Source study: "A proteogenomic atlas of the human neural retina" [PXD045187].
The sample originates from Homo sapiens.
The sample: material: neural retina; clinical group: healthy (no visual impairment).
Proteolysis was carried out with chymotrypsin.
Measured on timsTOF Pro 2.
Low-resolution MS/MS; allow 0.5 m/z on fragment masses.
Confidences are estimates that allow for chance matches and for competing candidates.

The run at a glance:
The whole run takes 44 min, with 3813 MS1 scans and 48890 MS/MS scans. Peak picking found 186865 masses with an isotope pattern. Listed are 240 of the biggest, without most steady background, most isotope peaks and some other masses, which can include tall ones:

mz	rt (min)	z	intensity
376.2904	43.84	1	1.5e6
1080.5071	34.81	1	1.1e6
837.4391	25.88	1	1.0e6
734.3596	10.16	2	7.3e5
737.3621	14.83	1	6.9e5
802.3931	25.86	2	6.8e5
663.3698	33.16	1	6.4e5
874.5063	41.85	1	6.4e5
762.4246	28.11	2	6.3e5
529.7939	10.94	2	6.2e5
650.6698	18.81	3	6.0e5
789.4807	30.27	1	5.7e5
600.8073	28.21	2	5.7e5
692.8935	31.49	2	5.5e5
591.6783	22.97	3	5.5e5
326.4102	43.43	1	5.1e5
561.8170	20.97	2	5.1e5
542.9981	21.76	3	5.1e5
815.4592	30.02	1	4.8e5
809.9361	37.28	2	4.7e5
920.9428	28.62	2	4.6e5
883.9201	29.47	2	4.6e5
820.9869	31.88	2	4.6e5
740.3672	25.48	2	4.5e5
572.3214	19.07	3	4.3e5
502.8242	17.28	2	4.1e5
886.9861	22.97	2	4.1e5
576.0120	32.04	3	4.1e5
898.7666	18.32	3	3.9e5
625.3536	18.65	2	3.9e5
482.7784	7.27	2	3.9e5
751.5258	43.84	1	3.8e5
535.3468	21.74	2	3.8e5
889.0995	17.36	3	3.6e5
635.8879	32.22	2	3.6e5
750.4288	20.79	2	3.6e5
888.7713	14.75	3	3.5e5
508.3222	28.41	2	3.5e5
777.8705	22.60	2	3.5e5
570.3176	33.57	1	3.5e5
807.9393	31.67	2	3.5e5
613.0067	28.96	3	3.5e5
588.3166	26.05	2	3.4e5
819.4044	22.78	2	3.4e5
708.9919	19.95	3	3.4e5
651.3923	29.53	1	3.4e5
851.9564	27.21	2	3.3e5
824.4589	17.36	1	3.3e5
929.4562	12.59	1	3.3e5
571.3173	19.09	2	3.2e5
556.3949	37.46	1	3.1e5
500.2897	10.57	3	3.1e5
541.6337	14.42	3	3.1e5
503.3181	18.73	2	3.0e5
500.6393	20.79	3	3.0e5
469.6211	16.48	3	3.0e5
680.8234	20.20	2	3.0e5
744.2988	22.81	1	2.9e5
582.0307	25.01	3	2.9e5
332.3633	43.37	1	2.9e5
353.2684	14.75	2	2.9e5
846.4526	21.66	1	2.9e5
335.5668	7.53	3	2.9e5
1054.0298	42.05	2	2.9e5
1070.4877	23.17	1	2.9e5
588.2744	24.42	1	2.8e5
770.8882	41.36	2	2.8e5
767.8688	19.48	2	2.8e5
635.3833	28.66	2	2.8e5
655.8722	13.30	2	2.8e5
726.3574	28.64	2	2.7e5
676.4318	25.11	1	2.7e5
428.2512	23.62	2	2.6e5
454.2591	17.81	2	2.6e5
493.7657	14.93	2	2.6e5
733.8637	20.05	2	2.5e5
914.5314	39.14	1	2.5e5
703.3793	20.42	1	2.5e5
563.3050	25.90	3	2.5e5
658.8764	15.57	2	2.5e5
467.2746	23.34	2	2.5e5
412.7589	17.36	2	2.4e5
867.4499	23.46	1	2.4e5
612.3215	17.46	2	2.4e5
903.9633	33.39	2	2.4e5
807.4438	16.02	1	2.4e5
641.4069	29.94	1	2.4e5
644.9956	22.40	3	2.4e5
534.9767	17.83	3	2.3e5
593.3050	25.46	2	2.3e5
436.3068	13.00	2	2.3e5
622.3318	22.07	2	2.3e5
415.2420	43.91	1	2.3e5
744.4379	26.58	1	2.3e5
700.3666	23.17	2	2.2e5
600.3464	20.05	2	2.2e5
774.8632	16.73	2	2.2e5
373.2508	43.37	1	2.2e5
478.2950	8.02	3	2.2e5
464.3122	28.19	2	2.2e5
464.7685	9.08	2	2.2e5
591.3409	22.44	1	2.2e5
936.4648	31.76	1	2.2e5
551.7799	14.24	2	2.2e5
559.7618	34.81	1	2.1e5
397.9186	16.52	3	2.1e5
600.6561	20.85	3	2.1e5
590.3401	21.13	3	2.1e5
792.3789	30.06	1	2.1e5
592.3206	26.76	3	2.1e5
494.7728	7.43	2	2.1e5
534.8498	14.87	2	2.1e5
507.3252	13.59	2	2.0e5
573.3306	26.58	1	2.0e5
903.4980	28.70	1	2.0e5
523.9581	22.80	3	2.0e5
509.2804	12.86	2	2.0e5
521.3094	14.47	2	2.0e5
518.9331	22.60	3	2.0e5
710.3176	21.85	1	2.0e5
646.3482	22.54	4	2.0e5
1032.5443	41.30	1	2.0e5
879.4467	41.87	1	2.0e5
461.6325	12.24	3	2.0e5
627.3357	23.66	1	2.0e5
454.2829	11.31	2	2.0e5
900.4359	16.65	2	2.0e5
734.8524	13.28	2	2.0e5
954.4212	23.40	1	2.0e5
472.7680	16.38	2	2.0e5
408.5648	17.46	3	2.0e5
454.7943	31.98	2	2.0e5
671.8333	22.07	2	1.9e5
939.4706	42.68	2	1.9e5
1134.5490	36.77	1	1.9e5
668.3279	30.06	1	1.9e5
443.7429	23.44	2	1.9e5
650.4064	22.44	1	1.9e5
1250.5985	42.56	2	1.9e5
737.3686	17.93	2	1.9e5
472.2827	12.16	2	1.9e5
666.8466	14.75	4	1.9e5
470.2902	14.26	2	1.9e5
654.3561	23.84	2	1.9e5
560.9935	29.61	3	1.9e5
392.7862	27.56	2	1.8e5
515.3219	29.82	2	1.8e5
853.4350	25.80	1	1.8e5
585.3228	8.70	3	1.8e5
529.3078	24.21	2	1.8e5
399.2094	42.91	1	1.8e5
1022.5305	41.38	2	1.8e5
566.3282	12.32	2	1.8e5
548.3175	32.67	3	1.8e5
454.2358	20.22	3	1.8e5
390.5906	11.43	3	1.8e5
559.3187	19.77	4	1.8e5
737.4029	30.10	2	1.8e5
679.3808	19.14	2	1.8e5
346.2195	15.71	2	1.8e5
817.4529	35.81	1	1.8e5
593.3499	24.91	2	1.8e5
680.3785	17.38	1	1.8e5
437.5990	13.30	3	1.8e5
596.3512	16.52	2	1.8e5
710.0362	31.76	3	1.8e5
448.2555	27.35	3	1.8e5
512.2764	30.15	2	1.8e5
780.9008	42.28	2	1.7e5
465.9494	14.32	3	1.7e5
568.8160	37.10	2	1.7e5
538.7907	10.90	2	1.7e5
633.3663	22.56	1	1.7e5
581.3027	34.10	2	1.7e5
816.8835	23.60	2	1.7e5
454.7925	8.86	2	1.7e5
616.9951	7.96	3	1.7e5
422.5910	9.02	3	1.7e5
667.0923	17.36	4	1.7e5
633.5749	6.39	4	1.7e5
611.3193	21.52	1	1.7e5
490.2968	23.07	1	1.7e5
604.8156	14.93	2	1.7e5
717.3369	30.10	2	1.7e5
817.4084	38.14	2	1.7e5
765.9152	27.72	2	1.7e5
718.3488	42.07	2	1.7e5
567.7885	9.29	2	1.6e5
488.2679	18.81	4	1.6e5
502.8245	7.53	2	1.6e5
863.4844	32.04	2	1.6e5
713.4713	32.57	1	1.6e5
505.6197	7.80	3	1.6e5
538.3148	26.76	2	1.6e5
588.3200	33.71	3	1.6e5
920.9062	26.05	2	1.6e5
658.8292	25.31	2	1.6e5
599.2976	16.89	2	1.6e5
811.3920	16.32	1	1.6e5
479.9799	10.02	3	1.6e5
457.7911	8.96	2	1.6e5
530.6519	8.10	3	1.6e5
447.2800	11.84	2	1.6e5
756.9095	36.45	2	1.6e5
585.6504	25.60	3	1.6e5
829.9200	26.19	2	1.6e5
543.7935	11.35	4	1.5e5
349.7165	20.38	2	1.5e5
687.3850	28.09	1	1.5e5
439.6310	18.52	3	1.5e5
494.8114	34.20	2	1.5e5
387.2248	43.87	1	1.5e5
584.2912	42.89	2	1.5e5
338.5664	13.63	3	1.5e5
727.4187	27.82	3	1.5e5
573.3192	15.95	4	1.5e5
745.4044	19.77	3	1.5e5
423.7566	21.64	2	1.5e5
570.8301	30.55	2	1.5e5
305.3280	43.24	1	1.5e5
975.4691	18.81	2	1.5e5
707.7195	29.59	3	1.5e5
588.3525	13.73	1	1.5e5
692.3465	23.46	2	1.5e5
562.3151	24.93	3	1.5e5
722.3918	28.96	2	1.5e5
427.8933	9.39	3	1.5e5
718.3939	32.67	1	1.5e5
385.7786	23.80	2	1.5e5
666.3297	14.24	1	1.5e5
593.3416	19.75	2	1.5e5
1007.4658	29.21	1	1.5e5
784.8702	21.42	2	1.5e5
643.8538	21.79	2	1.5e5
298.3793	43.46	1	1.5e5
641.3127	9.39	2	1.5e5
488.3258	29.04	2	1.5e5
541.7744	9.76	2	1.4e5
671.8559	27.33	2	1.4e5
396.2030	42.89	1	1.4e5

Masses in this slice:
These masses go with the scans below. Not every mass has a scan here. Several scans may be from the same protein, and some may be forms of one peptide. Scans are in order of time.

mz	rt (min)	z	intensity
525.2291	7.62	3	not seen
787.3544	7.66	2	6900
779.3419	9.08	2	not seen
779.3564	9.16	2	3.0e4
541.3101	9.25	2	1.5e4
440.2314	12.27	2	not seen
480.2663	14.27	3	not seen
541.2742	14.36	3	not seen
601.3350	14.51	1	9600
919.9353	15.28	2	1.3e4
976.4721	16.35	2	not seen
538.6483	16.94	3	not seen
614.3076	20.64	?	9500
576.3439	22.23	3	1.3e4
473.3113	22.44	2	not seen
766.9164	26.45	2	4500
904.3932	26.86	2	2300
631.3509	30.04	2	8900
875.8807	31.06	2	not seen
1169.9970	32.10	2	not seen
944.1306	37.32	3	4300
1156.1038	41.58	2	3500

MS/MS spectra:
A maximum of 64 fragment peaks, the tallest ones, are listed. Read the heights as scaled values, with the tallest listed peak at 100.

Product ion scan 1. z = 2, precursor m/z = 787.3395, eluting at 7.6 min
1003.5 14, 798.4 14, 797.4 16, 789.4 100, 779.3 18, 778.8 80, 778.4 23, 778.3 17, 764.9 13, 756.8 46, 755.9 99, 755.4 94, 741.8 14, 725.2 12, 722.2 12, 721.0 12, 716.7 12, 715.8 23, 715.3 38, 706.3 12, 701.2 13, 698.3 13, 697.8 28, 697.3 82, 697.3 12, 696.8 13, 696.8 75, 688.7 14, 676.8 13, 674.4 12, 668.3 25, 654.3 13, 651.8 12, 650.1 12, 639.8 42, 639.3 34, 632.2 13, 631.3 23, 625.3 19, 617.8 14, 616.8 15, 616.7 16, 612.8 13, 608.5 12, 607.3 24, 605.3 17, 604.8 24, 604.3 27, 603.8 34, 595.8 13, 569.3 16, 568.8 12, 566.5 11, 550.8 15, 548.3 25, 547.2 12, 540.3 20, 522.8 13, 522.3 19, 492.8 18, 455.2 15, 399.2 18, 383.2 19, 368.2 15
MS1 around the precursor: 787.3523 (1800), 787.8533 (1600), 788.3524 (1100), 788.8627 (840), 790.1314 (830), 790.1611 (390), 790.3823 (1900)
Peptide call: SGKQM[Oxidation]NDEKTAADY - 0.99
Protein: Ubiquitin-like protein NEDD8 (NEDD8, Q15843)
What each peak is:
ion	m/z
y3	368.2
b4-H2O	383.2
y5-H2O	522.3
y5	540.3
b5	548.3
b11^2+	603.8
b12^2+	639.3
y6	668.3
b13^2+	696.8
y12^2+	715.3
precursor-H2O^2+	778.4
y7	797.4

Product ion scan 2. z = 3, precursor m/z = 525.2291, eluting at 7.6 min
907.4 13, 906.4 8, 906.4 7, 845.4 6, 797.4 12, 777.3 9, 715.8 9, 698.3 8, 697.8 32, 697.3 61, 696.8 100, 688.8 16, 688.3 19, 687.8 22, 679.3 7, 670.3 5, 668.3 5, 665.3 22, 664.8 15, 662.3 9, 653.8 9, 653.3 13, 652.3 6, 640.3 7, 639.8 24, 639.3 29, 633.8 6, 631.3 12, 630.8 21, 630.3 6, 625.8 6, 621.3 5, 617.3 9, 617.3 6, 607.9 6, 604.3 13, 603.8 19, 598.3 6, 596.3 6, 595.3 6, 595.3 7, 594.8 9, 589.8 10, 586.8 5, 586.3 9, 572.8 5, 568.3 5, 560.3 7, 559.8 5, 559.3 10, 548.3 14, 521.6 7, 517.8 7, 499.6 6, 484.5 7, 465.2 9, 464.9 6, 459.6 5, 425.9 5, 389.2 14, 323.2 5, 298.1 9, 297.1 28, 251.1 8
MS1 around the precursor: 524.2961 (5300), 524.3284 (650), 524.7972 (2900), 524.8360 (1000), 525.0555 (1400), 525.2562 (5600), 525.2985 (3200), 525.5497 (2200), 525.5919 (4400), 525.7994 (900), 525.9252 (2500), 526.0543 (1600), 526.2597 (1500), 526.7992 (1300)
The same neutral mass as scan 1, in a different charge state and at about the same time. Recurring here: that scan's b5, b11^2+, b12^2+, b13^2+, y6 and y7.
Peptide call: SGKQM[Oxidation]NDEKTAADY - 0.99
Protein: Ubiquitin-like protein NEDD8 (NEDD8, Q15843)
What each peak is:
ion	m/z
y2	297.1
b7^2+	389.2
b9^2+	517.8
b5	548.3
b10-H2O^2+	559.3
b10^2+	568.3
b11-H2O^2+	594.8
b11^2+	603.8
b12^2+	639.3
b6	662.3
y6	668.3
b13-H2O^2+	687.8
b13^2+	696.8
b7	777.3
y7	797.4
b8	906.4

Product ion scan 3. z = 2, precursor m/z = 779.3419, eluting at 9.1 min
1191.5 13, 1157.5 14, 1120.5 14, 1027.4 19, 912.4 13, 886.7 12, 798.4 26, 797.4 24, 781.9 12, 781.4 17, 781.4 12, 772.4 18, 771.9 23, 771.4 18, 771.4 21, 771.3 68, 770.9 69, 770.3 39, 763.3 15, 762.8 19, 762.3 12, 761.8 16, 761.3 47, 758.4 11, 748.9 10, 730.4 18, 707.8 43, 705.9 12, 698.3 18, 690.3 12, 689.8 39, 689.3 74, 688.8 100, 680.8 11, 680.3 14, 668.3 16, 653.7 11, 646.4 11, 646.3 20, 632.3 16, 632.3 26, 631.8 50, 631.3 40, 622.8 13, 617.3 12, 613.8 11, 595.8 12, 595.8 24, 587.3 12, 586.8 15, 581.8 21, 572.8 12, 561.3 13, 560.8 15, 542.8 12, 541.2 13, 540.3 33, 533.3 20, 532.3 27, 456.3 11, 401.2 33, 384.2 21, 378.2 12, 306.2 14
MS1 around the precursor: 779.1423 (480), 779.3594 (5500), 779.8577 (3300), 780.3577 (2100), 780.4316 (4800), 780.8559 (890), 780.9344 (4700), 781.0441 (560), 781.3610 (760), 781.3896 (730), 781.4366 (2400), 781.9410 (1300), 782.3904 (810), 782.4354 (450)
Relative to scan 1, the neutral mass is about 16.00 Da lighter. Shared peaks include that scan's y5, y6 and y7. Shifted by that mass, divided by the ion's charge: that scan's b5 to 532.3, b12^2+ to 631.3, b13^2+ to 688.8.
Peptide call: SGKQMNDEKTAADY - 0.99
Protein: Ubiquitin-like protein NEDD8 (NEDD8, Q15843)
What each peak is:
ion	m/z
b4-NH3	384.2
b4	401.2
b5	532.3
y5	540.3
y5 isotope	541.2
b12^2+	631.3
b6	646.3
y6	668.3
b13^2+	688.8
b7	761.3
precursor-H2O^2+	770.3
y7	797.4
y8	912.4
y10	1157.5

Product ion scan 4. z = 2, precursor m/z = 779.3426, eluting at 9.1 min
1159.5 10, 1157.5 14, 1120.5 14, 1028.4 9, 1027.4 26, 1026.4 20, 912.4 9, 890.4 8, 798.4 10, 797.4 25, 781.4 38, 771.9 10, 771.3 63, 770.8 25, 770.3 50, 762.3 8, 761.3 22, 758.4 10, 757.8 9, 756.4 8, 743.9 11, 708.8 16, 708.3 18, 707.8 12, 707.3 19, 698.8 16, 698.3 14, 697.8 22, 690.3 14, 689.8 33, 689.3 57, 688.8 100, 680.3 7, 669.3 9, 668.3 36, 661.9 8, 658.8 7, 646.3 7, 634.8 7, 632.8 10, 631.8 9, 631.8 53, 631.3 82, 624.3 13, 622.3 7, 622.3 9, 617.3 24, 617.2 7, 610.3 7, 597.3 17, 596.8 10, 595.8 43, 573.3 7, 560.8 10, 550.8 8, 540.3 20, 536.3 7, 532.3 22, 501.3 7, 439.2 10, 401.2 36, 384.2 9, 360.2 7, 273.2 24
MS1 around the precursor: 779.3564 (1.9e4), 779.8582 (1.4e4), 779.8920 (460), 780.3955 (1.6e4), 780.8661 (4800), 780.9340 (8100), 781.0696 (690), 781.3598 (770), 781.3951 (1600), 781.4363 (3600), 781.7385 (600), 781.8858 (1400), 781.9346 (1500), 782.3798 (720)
Same precursor as scan 3 and at about the same time. Recurring here: that scan's b7, b12^2+, b13^2+, y5, y6, y7, y8 and y10.
Peptide call: SGKQMNDEKTAADY - 0.99
Protein: Ubiquitin-like protein NEDD8 (NEDD8, Q15843)
What each peak is:
ion	m/z
b3	273.2
b4-NH3	384.2
b4	401.2
y4	439.2
b5	532.3
y5	540.3
b11^2+	595.8
b12-H2O^2+	622.3
b12^2+	631.3
b6	646.3
y6	668.3
y6 isotope	669.3
b13^2+	688.8
y12^2+	707.3
b7	761.3
b7 isotope	762.3
precursor-H2O^2+	770.3
y7	797.4
y7 isotope	798.4
b8	890.4
y8	912.4
y9	1026.4
y10	1157.5

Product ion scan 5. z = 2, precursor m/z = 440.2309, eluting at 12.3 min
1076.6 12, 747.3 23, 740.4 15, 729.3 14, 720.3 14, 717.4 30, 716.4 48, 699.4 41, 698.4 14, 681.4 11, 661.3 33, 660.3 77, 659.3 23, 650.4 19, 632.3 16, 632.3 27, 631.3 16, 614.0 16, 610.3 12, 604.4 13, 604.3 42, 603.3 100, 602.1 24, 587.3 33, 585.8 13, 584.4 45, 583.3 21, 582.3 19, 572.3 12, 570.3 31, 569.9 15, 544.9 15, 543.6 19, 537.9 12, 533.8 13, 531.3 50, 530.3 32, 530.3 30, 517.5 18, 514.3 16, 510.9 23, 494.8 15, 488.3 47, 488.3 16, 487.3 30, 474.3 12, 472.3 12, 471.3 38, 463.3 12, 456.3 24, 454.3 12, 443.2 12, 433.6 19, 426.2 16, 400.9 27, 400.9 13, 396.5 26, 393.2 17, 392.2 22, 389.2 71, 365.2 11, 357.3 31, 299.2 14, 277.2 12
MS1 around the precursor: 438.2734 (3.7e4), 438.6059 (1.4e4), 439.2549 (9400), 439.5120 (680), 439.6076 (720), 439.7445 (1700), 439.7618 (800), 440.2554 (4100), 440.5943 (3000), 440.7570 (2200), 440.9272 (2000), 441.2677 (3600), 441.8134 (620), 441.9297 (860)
Peptide call: YLDVKQN - 0.99
Protein: Transcriptional activator protein Pur-alpha (PURA, Q00577) (or a close relative)
What each peak is:
ion	m/z
b2	277.2
y3	389.2
b3	392.2
a4	463.3
y4	488.3
y5	603.3
y5 isotope	604.3
y6-H2O	698.4
y6	716.4
b6-H2O	729.3
b6	747.3

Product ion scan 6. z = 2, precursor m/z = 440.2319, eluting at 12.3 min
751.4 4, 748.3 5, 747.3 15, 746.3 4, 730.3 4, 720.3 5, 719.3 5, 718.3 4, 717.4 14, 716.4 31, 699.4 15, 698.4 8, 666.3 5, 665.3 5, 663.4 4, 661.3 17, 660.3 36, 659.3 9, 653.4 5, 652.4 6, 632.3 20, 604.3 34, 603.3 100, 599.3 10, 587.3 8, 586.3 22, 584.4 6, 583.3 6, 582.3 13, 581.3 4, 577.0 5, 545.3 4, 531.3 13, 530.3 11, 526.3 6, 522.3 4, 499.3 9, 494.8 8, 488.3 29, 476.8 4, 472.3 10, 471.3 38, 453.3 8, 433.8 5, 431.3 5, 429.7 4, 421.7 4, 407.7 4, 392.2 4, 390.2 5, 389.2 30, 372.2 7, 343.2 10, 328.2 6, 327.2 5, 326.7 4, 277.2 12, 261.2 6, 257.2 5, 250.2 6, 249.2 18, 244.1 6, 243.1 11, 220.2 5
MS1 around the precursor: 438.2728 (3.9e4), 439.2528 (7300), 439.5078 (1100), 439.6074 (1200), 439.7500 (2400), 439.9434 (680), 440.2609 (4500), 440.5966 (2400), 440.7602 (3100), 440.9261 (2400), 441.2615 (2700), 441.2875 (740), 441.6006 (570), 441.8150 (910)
The same precursor as scan 5 and at about the same time. Recurring here: scan 5's b2, b3, b6, y3, y4, y5 and y6.
Peptide call: YLDVKQN - 0.99
Protein: Transcriptional activator protein Pur-alpha (PURA, Q00577) (or a close relative)
What each peak is:
ion	m/z
y2-H2O	243.1
a2	249.2
y2	261.2
b2	277.2
y3-NH3	372.2
y3	389.2
y3 isotope	390.2
b3	392.2
y4-NH3	471.3
y4-NH3 isotope	472.3
y4	488.3
y5-NH3	586.3
y5-NH3 isotope	587.3
y5	603.3
y5 isotope	604.3
y6-H2O	698.4
y6-NH3	699.4
y6	716.4
y6 isotope	717.4
b6-NH3	730.3
b6	747.3
b6 isotope	748.3

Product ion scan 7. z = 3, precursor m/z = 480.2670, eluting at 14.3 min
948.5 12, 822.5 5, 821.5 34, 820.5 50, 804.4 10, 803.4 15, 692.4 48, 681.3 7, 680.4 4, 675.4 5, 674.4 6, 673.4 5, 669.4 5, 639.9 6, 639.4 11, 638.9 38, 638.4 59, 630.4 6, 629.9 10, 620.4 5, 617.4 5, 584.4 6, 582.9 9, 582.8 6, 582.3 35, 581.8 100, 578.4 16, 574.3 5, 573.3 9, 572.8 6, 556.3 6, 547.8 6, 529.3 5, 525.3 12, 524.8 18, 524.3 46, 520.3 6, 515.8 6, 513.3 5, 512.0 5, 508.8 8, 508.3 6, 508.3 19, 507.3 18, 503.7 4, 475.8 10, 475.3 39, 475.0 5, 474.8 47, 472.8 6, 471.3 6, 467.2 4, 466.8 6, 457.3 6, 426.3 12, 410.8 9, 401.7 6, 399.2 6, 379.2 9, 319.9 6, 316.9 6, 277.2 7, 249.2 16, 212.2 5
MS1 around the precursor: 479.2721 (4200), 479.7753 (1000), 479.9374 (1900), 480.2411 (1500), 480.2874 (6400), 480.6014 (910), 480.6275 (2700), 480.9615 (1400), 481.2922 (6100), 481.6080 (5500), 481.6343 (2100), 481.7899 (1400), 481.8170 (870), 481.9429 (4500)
Relative to scan 6, this peptide measures about 559.33 Da heavier. Shared peaks include scan 6's b2. Moved by the same mass: scan 6's y2 to 820.5 (y7 here), y3 to 948.5 (y8 here).
Peptide call: YLDVKQNAKGRF - 0.90
Protein: Transcriptional activator protein Pur-alpha (PURA, Q00577) (or a close relative)
What each peak is:
ion	m/z
a2	249.2
b2	277.2
y3	379.2
y7^2+	410.8
y11^3+	426.3
b8^2+	466.8
y8^2+	474.8
y4	507.3
y9^2+	524.3
y5	578.4
y10^2+	581.8
y11^2+	638.4
y6	692.4
y7-NH3	803.4
y7-NH3 isotope	804.4
y7	820.5
y7 isotope	821.5
y8	948.5

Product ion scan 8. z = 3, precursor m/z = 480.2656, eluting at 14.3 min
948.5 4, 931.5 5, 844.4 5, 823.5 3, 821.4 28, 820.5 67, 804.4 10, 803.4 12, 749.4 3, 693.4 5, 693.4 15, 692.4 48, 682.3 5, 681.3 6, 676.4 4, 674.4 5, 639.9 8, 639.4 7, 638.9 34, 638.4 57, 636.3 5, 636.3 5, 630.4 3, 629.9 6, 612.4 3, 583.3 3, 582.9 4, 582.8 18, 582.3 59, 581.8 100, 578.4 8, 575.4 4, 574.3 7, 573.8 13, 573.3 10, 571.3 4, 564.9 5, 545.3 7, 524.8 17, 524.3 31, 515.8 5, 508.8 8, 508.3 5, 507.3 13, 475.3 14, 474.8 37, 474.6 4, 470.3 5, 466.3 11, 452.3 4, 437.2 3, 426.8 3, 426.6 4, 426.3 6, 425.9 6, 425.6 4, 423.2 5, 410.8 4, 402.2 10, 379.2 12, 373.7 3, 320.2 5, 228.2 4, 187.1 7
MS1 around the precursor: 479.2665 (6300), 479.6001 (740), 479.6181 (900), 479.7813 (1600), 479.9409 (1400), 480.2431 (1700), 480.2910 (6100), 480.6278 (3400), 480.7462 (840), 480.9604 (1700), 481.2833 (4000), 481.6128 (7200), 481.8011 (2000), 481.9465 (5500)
Same precursor as scan 7 and at about the same time. Recurring here: that scan's y6, y7, y7^2+, y8, y8^2+, y9^2+, y10^2+ and y11^2+.
Peptide call: YLDVKQNAKGRF - 0.99
Protein: Transcriptional activator protein Pur-alpha (PURA, Q00577) (or a close relative)
What each peak is:
ion	m/z
y3	379.2
y7^2+	410.8
y8^2+	474.8
y4	507.3
y4 isotope	508.3
y9^2+	524.3
y5	578.4
y10^2+	581.8
y11^2+	638.4
y6	692.4
y6 isotope	693.4
y7-NH3	803.4
y7	820.5
y7 isotope	821.4
y8	948.5

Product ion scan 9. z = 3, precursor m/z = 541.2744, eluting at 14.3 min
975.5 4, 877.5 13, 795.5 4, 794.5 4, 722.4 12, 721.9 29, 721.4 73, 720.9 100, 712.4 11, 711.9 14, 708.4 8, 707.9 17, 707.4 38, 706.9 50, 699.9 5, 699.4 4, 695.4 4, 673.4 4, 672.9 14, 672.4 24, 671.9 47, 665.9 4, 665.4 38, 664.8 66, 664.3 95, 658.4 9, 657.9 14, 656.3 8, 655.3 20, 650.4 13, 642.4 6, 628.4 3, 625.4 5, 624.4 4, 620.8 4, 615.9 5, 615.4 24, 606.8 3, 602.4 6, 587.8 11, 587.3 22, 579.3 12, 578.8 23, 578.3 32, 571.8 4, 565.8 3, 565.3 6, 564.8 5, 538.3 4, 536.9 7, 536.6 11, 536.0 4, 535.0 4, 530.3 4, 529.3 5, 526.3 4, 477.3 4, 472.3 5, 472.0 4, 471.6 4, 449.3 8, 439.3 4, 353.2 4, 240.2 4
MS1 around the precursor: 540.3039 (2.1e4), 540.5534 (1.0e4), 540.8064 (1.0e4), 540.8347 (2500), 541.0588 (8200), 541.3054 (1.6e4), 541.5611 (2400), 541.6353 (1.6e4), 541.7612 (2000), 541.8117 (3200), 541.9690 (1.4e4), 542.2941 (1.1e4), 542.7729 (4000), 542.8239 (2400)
Peptide call: no peptide assigned

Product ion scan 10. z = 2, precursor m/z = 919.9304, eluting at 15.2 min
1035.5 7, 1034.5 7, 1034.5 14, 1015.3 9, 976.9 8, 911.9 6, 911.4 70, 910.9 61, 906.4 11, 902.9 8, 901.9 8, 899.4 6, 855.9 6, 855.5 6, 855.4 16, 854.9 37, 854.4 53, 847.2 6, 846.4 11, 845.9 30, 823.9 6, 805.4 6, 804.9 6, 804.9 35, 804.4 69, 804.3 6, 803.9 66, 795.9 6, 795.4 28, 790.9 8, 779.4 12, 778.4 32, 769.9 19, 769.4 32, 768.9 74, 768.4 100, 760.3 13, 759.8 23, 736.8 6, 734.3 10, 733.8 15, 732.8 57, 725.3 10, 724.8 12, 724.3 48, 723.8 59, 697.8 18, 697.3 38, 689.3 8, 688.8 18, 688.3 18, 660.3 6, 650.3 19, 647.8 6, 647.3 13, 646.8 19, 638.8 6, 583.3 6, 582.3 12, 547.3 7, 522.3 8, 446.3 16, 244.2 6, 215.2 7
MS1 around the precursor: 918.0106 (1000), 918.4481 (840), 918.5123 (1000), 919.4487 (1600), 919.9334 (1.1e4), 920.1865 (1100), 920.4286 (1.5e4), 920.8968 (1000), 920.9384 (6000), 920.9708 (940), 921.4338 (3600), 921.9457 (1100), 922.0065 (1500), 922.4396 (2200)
Peptide call: HQQQQQQQEETAAATL - 0.99
Protein: Transcriptional activator protein Pur-alpha (PURA, Q00577)
What each peak is:
ion	m/z
y2-H2O	215.2
y5	446.3
b4	522.3
y6	547.3
b9^2+	582.3
b10^2+	646.8
b5	650.3
b11^2+	697.3
b12^2+	732.8
b6-H2O	760.3
b13^2+	768.4
b6	778.4
b6 isotope	779.4
b14^2+	803.9
b15^2+	854.4
b7	906.4
precursor-H2O^2+	910.9
b8	1034.5

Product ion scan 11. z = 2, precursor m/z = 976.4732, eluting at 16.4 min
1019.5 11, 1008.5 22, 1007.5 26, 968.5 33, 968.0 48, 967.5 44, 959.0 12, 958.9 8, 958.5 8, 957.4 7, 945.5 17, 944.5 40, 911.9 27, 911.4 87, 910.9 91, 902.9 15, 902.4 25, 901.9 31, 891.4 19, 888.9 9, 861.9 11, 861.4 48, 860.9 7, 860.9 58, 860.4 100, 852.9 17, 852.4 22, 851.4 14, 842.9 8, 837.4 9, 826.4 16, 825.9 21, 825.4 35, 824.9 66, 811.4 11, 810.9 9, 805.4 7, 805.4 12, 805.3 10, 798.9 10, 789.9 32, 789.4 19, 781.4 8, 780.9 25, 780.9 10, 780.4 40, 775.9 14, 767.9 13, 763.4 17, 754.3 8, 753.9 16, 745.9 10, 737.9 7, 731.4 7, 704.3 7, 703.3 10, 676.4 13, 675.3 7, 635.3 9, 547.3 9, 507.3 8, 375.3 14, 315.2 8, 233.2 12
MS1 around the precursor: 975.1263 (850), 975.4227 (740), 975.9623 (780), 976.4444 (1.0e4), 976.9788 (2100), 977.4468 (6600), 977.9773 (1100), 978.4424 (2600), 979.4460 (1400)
Relative to scan 10, the neutral mass is about 113.09 Da heavier. Shared peaks include that scan's y6. Moved by the same mass, divided by the ion's charge: that scan's b4 to 635.3 (b5 here), b5 to 763.4 (b6 here), b6 to 891.4 (b7 here), b7 to 1019.5 (b8 here), b13^2+ to 824.9 (b14^2+ here).
Peptide call: LHQQQQQQQEETAAATL - 0.99
Protein: Transcriptional activator protein Pur-alpha (PURA, Q00577)
What each peak is:
ion	m/z
y2 or b2-H2O	233.2
y4	375.3
b4	507.3
y6	547.3
b5	635.3
y7	676.4
b6	763.4
y8	805.4
b14^2+	824.9
b15^2+	860.4
b7	891.4
b16^2+ or y16-H2O^2+	910.9
precursor-H2O^2+	967.5
b8	1019.5

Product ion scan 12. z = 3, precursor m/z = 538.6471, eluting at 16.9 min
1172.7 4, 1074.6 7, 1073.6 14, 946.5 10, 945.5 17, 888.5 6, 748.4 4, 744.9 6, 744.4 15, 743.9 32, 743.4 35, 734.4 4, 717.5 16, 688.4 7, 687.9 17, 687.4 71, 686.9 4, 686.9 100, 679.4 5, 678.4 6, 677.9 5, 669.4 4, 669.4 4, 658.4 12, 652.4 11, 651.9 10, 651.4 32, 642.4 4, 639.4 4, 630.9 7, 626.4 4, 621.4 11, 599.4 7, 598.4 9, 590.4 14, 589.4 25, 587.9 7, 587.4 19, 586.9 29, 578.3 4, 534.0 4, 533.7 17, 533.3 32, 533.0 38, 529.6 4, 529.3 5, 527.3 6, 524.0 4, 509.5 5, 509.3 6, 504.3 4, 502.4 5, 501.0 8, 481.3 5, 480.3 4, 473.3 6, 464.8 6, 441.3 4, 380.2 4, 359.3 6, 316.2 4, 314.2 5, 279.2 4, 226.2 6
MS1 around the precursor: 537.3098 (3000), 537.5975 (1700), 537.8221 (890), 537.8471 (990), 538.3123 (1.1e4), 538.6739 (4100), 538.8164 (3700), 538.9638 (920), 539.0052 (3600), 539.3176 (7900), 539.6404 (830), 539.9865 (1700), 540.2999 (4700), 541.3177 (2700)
Peptide call: KIAEVGAGGNKSRLTL - 0.99
Protein: Transcriptional activator protein Pur-alpha (PURA, Q00577)
What each peak is:
ion	m/z
y6^2+	359.3
y9^2+	473.3
y4	502.4
precursor-H2O^3+	533.0
y12^2+	586.9
y5	589.4
b6	598.4
y13^2+	651.4
b7	669.4
y14^2+	686.9
y6	717.5
y15^2+	743.4
y8	888.5
y9	945.5
y9 isotope	946.5
y11	1073.6
y11 isotope	1074.6
y12	1172.7

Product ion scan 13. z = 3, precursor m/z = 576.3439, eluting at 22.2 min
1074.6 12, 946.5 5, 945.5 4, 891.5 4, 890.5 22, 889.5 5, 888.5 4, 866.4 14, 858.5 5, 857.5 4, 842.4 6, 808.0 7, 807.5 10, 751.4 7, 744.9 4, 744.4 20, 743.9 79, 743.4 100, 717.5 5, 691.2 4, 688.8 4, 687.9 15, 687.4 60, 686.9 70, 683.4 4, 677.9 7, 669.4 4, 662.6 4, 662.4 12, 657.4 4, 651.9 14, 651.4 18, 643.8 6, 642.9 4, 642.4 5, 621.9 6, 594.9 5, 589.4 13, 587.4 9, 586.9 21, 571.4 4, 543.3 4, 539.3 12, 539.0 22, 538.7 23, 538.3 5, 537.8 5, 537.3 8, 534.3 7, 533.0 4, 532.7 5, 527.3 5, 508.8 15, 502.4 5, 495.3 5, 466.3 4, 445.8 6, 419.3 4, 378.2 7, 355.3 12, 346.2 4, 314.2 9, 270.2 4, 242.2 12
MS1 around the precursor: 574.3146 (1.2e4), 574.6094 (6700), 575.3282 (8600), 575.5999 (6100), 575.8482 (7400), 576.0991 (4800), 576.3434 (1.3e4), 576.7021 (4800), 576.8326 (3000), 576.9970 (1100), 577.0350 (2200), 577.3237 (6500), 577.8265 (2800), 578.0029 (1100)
Against scan 12, the neutral mass is about 113.09 Da heavier. Recurring here: scan 12's y5, y6, y8, y9, y12^2+, y13^2+, y14^2+ and y15^2+.
Peptide call: LKIAEVGAGGNKSRLTL - 0.99
Protein: Transcriptional activator protein Pur-alpha (PURA, Q00577)
What each peak is:
ion	m/z
b2	242.2
y3	346.2
b3	355.3
y4	502.4
y10^2+	508.8
y11^2+ or b5-H2O	537.3
y16^3+	538.7
y5-H2O	571.4
y12^2+	586.9
y5	589.4
y13^2+	651.4
y14^2+	686.9
y6	717.5
y15^2+	743.4
y16^2+	807.5
y8	888.5
y9	945.5

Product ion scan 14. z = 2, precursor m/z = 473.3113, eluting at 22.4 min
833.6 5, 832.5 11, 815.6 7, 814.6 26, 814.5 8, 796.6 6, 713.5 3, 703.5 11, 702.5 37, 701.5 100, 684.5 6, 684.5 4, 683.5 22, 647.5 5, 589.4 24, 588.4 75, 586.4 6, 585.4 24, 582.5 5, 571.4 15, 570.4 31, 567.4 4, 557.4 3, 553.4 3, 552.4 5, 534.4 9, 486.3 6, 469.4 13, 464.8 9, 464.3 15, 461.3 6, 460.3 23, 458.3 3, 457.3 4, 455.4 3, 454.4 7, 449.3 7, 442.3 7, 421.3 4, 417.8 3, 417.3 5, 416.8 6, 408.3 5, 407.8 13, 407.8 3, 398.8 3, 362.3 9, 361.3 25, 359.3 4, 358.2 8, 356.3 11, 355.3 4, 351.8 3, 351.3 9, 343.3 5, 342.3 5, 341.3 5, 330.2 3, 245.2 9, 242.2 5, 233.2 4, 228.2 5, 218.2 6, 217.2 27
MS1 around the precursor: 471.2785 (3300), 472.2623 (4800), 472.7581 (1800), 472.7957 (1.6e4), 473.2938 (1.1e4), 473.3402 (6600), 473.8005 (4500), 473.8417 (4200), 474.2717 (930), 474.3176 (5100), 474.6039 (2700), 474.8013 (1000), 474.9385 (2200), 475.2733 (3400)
Peptide call: MLIKVKTL - 0.99
Protein: Ubiquitin-like protein NEDD8 (NEDD8, Q15843)
What each peak is:
ion	m/z
a2	217.2
y2	233.2
b2	245.2
a3	330.2
y6^2+	351.3
b3	358.2
y3	361.3
y3 isotope	362.3
y7^2+ or b7^2+	407.8
y4-H2O	442.3
y4	460.3
y4 isotope	461.3
precursor-H2O^2+	464.3
b4-NH3	469.4
b4	486.3
a5	557.4
b5-H2O	567.4
y5-H2O	570.4
b5	585.4
b5 isotope	586.4
y5	588.4
y5 isotope	589.4
y6-H2O	683.5
y6	701.5
y6 isotope	702.5
b6	713.5
y7 or b7	814.6

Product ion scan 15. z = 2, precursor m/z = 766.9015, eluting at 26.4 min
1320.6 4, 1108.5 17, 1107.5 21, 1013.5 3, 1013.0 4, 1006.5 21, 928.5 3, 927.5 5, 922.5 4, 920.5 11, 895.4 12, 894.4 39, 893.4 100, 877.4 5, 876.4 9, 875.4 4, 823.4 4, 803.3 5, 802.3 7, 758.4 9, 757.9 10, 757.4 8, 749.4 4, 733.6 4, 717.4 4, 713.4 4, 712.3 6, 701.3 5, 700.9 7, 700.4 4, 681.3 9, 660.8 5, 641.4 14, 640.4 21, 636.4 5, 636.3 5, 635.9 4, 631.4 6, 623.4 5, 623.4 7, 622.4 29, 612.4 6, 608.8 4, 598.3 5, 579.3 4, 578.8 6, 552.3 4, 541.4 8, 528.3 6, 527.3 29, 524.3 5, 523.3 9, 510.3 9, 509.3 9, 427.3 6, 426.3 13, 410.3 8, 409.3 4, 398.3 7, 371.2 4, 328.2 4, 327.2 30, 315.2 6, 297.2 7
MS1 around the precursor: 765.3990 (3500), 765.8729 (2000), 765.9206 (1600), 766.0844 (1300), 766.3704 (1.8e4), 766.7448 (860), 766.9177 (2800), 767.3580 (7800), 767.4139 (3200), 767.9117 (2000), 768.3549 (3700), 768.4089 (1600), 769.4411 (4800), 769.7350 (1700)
Peptide call: VINVTLPDEKQNY - 0.99
Protein: ATP-dependent RNA helicase DDX1 (DDX1, Q92499)
What each peak is:
ion	m/z
b3	327.2
a4	398.3
b4-NH3	409.3
b4	426.3
b5-H2O	509.3
b5	527.3
b5 isotope	528.3
y4	552.3
a6	612.4
b6-H2O	622.4
b6	640.4
y11^2+	660.8
y5	681.3
y12^2+	717.4
precursor-H2O^2+	757.9
y7-H2O	875.4
y7-NH3	876.4
y7-NH3 isotope	877.4
y7	893.4
y7 isotope	894.4
y8	1006.5
y9	1107.5
y9 isotope	1108.5
y11	1320.6

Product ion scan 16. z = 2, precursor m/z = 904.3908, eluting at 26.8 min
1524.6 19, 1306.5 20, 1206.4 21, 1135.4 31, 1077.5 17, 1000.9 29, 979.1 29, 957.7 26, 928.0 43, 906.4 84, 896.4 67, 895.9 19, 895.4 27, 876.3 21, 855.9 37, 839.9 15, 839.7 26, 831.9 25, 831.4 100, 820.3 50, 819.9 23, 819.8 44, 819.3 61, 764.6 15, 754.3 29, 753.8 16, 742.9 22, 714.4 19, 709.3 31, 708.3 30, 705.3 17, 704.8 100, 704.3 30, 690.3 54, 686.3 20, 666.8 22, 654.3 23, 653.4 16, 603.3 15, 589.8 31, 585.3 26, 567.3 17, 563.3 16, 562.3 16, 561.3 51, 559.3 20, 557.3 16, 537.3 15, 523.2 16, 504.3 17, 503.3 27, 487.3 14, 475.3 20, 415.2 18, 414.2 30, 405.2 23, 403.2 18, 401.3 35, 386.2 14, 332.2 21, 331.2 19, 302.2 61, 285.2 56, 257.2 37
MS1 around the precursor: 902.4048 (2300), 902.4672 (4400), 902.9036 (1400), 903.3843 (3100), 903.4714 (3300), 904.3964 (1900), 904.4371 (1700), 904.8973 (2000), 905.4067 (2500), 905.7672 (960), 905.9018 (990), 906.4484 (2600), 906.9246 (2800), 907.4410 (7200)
Peptide call: VAMVTTAC[Carbamidomethyl]HEFFEHE - 0.99
Protein: Protein S100-B (S100B, P04271)
What each peak is:
ion	m/z
y2	285.2
b3	302.2
b4	401.3
y3	414.2
y4	561.3
y4 isotope	562.3
b6-H2O	585.3
b6	603.3
y5-H2O	690.3
y11^2+	704.3
y5	708.3
y12^2+	753.8
y13^2+ or y6-H2O	819.3
precursor-H2O^2+	895.4
y10	1306.5

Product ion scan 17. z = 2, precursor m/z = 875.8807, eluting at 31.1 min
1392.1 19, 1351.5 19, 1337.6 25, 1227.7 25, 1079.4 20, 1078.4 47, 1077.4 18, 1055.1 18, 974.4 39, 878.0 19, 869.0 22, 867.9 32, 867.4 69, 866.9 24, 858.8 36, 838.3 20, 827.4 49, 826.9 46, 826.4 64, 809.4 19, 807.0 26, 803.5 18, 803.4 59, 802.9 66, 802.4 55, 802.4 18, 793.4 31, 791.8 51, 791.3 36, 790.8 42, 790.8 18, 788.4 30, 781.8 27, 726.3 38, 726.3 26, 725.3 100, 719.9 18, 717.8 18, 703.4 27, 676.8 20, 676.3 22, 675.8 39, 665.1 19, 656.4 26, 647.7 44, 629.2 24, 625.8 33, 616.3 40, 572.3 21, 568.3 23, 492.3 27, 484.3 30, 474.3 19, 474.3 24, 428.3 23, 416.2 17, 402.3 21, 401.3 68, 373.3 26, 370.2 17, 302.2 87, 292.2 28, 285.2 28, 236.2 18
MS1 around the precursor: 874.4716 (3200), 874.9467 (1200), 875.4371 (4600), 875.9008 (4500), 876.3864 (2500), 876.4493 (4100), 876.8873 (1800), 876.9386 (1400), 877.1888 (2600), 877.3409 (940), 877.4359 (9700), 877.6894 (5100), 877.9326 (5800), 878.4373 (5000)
Against scan 16, the neutral mass is about 57.02 Da lighter. Shared peaks include scan 16's b3, b4 and y2. Moved by the same mass, divided by the ion's charge: scan 16's y11^2+ to 675.8, y12^2+ to 725.3.
Peptide call: VAMVTTACHEFFEHE - 0.99
Protein: Protein S100-B (S100B, P04271)
What each peak is:
ion	m/z
y2	285.2
b3	302.2
a4	373.3
b4	401.3
b4 isotope	402.3
a5	474.3
b5-H2O	484.3
b7-H2O	656.4
y11^2+	675.8
y12^2+	725.3
y13^2+	790.8
b14^2+	802.4
y14^2+	826.4
precursor-H2O^2+	866.9
y7	974.4
y8	1077.4
b12	1337.6

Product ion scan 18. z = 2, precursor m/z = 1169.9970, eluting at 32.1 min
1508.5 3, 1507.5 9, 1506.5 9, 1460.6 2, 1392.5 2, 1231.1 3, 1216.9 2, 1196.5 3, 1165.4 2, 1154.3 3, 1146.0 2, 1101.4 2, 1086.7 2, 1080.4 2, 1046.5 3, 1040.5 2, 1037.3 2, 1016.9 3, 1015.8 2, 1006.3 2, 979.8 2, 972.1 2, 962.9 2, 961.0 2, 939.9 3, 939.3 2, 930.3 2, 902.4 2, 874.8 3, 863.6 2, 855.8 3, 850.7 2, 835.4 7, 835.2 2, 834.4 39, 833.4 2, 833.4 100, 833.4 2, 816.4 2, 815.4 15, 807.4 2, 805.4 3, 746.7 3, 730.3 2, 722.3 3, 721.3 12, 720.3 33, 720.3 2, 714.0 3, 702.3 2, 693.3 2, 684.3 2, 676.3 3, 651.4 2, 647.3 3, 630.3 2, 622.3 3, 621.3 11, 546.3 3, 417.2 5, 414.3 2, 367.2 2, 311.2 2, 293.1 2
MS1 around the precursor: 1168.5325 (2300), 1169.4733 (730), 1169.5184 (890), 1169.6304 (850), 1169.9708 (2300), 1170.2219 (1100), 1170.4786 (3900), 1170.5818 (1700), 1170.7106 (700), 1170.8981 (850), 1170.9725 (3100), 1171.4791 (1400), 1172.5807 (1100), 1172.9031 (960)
Peptide call: ATDEGFVIPDEGGPQEEQEEY - 0.90
Protein: Microtubule-associated protein RP/EB family member 1 (MAPRE1, Q15691)
What each peak is:
ion	m/z
y2-H2O	293.1
y2	311.2
b4	417.2
b6	621.3
b6 isotope	622.3
b7-H2O	702.3
b7	720.3
b7 isotope	721.3
a8	805.4
b8-H2O	815.4
b8-H2O isotope	816.4
b8	833.4
y13	1506.5
y13 isotope	1507.5

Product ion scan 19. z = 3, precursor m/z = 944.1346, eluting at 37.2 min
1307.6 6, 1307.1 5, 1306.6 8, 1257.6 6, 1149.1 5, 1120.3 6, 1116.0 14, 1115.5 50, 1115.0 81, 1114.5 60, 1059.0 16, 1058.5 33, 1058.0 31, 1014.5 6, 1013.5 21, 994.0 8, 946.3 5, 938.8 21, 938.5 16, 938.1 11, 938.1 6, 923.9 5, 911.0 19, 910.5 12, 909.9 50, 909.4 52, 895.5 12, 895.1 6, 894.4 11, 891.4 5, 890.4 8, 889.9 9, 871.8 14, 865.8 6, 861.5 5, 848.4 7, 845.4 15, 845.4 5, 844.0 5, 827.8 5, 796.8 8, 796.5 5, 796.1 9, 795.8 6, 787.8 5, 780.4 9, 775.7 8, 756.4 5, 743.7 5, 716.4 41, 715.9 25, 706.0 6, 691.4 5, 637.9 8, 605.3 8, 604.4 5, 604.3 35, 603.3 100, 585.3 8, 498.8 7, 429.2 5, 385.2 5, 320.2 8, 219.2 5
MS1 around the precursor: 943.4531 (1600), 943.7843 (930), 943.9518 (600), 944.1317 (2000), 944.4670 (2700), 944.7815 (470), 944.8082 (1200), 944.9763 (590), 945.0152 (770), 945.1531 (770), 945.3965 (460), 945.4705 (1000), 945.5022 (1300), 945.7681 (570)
Peptide call: RDALAKLIDDYGVEEEPAELPEGTSL - 0.90
Protein: Transcriptional activator protein Pur-alpha (PURA, Q00577)
What each peak is:
ion	m/z
y2	219.2
y3	320.2
b9^2+	498.8
y6-H2O	585.3
y6	603.3
y6 isotope	604.3
b11^2+	637.9
b13^2+	715.9
y7	716.4
b14^2+	780.4
y8	845.4
b24^3+	871.8
b16^2+	909.4
precursor-H2O^3+	938.5
y10	1013.5
y10 isotope	1014.5
b19^2+	1058.5
b20^2+	1115.0
b11-NH3	1257.6
b24^2+	1306.6

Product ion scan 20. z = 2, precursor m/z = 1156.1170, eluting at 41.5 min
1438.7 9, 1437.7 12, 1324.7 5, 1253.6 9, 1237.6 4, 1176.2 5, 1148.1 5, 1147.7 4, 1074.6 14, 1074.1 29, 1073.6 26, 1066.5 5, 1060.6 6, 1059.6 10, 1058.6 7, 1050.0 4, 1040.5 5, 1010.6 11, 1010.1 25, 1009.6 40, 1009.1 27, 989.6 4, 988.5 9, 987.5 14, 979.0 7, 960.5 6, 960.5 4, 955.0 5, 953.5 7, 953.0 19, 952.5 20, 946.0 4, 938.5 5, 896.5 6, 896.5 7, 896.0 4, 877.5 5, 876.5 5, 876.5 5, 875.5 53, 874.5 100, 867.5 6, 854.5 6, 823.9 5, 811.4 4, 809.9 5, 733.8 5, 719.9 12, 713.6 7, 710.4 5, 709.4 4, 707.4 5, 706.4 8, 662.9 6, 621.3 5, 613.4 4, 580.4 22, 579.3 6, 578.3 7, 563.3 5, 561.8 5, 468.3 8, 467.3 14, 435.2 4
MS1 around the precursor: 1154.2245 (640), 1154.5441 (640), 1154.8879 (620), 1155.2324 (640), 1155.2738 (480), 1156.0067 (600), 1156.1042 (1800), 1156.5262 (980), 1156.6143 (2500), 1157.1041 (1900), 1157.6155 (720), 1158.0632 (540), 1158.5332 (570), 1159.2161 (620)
Peptide call: RGPGLGSTQGQTIALPAQGLIEF - 0.90
Protein: Transcriptional activator protein Pur-alpha (PURA, Q00577)
What each peak is:
ion	m/z
y5	578.3
y6	706.4
y6 isotope	707.4
b8-NH3	709.4
b9	854.5
y8	874.5
y8 isotope	875.5
b20^2+	952.5
y9	987.5
y9 isotope	988.5
b21^2+	1009.6
y10	1058.6
b22^2+	1074.1
b13	1253.6
b14	1324.7
b15	1437.7
b15 isotope	1438.7

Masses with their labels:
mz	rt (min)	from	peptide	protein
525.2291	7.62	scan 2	SGKQM[Oxidation]NDEKTAADY	NEDD8
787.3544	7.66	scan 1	SGKQM[Oxidation]NDEKTAADY	NEDD8
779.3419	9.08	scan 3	SGKQMNDEKTAADY	NEDD8
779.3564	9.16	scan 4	SGKQMNDEKTAADY	NEDD8
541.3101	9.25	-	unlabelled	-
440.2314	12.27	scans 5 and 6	YLDVKQN	PURA (or a close relative)
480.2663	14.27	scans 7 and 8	YLDVKQNAKGRF	PURA (or a close relative)
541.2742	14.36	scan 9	unlabelled	-
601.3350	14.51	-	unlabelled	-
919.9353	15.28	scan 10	HQQQQQQQEETAAATL	PURA
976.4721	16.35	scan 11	LHQQQQQQQEETAAATL	PURA
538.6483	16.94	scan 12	KIAEVGAGGNKSRLTL	PURA
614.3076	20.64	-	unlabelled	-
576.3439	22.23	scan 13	LKIAEVGAGGNKSRLTL	PURA
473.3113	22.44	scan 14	MLIKVKTL	NEDD8
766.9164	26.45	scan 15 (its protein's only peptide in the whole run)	VINVTLPDEKQNY	DDX1 (rests on one peptide)
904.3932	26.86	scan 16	VAMVTTAC[Carbamidomethyl]HEFFEHE	S100B
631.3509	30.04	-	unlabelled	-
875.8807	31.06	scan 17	VAMVTTACHEFFEHE	S100B
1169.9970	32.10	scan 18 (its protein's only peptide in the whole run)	ATDEGFVIPDEGGPQEEQEEY	MAPRE1 (rests on one peptide)
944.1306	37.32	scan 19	RDALAKLIDDYGVEEEPAELPEGTSL	PURA
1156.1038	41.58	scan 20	RGPGLGSTQGQTIALPAQGLIEF	PURA

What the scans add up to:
- Scans 1, 2, 3, 4 and 14: 2 peptides of Ubiquitin-like protein NEDD8 (NEDD8, Q15843). These scans cover residues 1-8 and 46-59 of its 81 residues.
- Scans 5, 6, 7, 8, 10, 11, 12, 13, 19 and 20: 8 peptides of Transcriptional activator protein Pur-alpha (PURA, Q00577). These scans cover residues 74-102, 176-224 and 295-311 of its 322 residues. 2 of the peptides could also come from a close relative.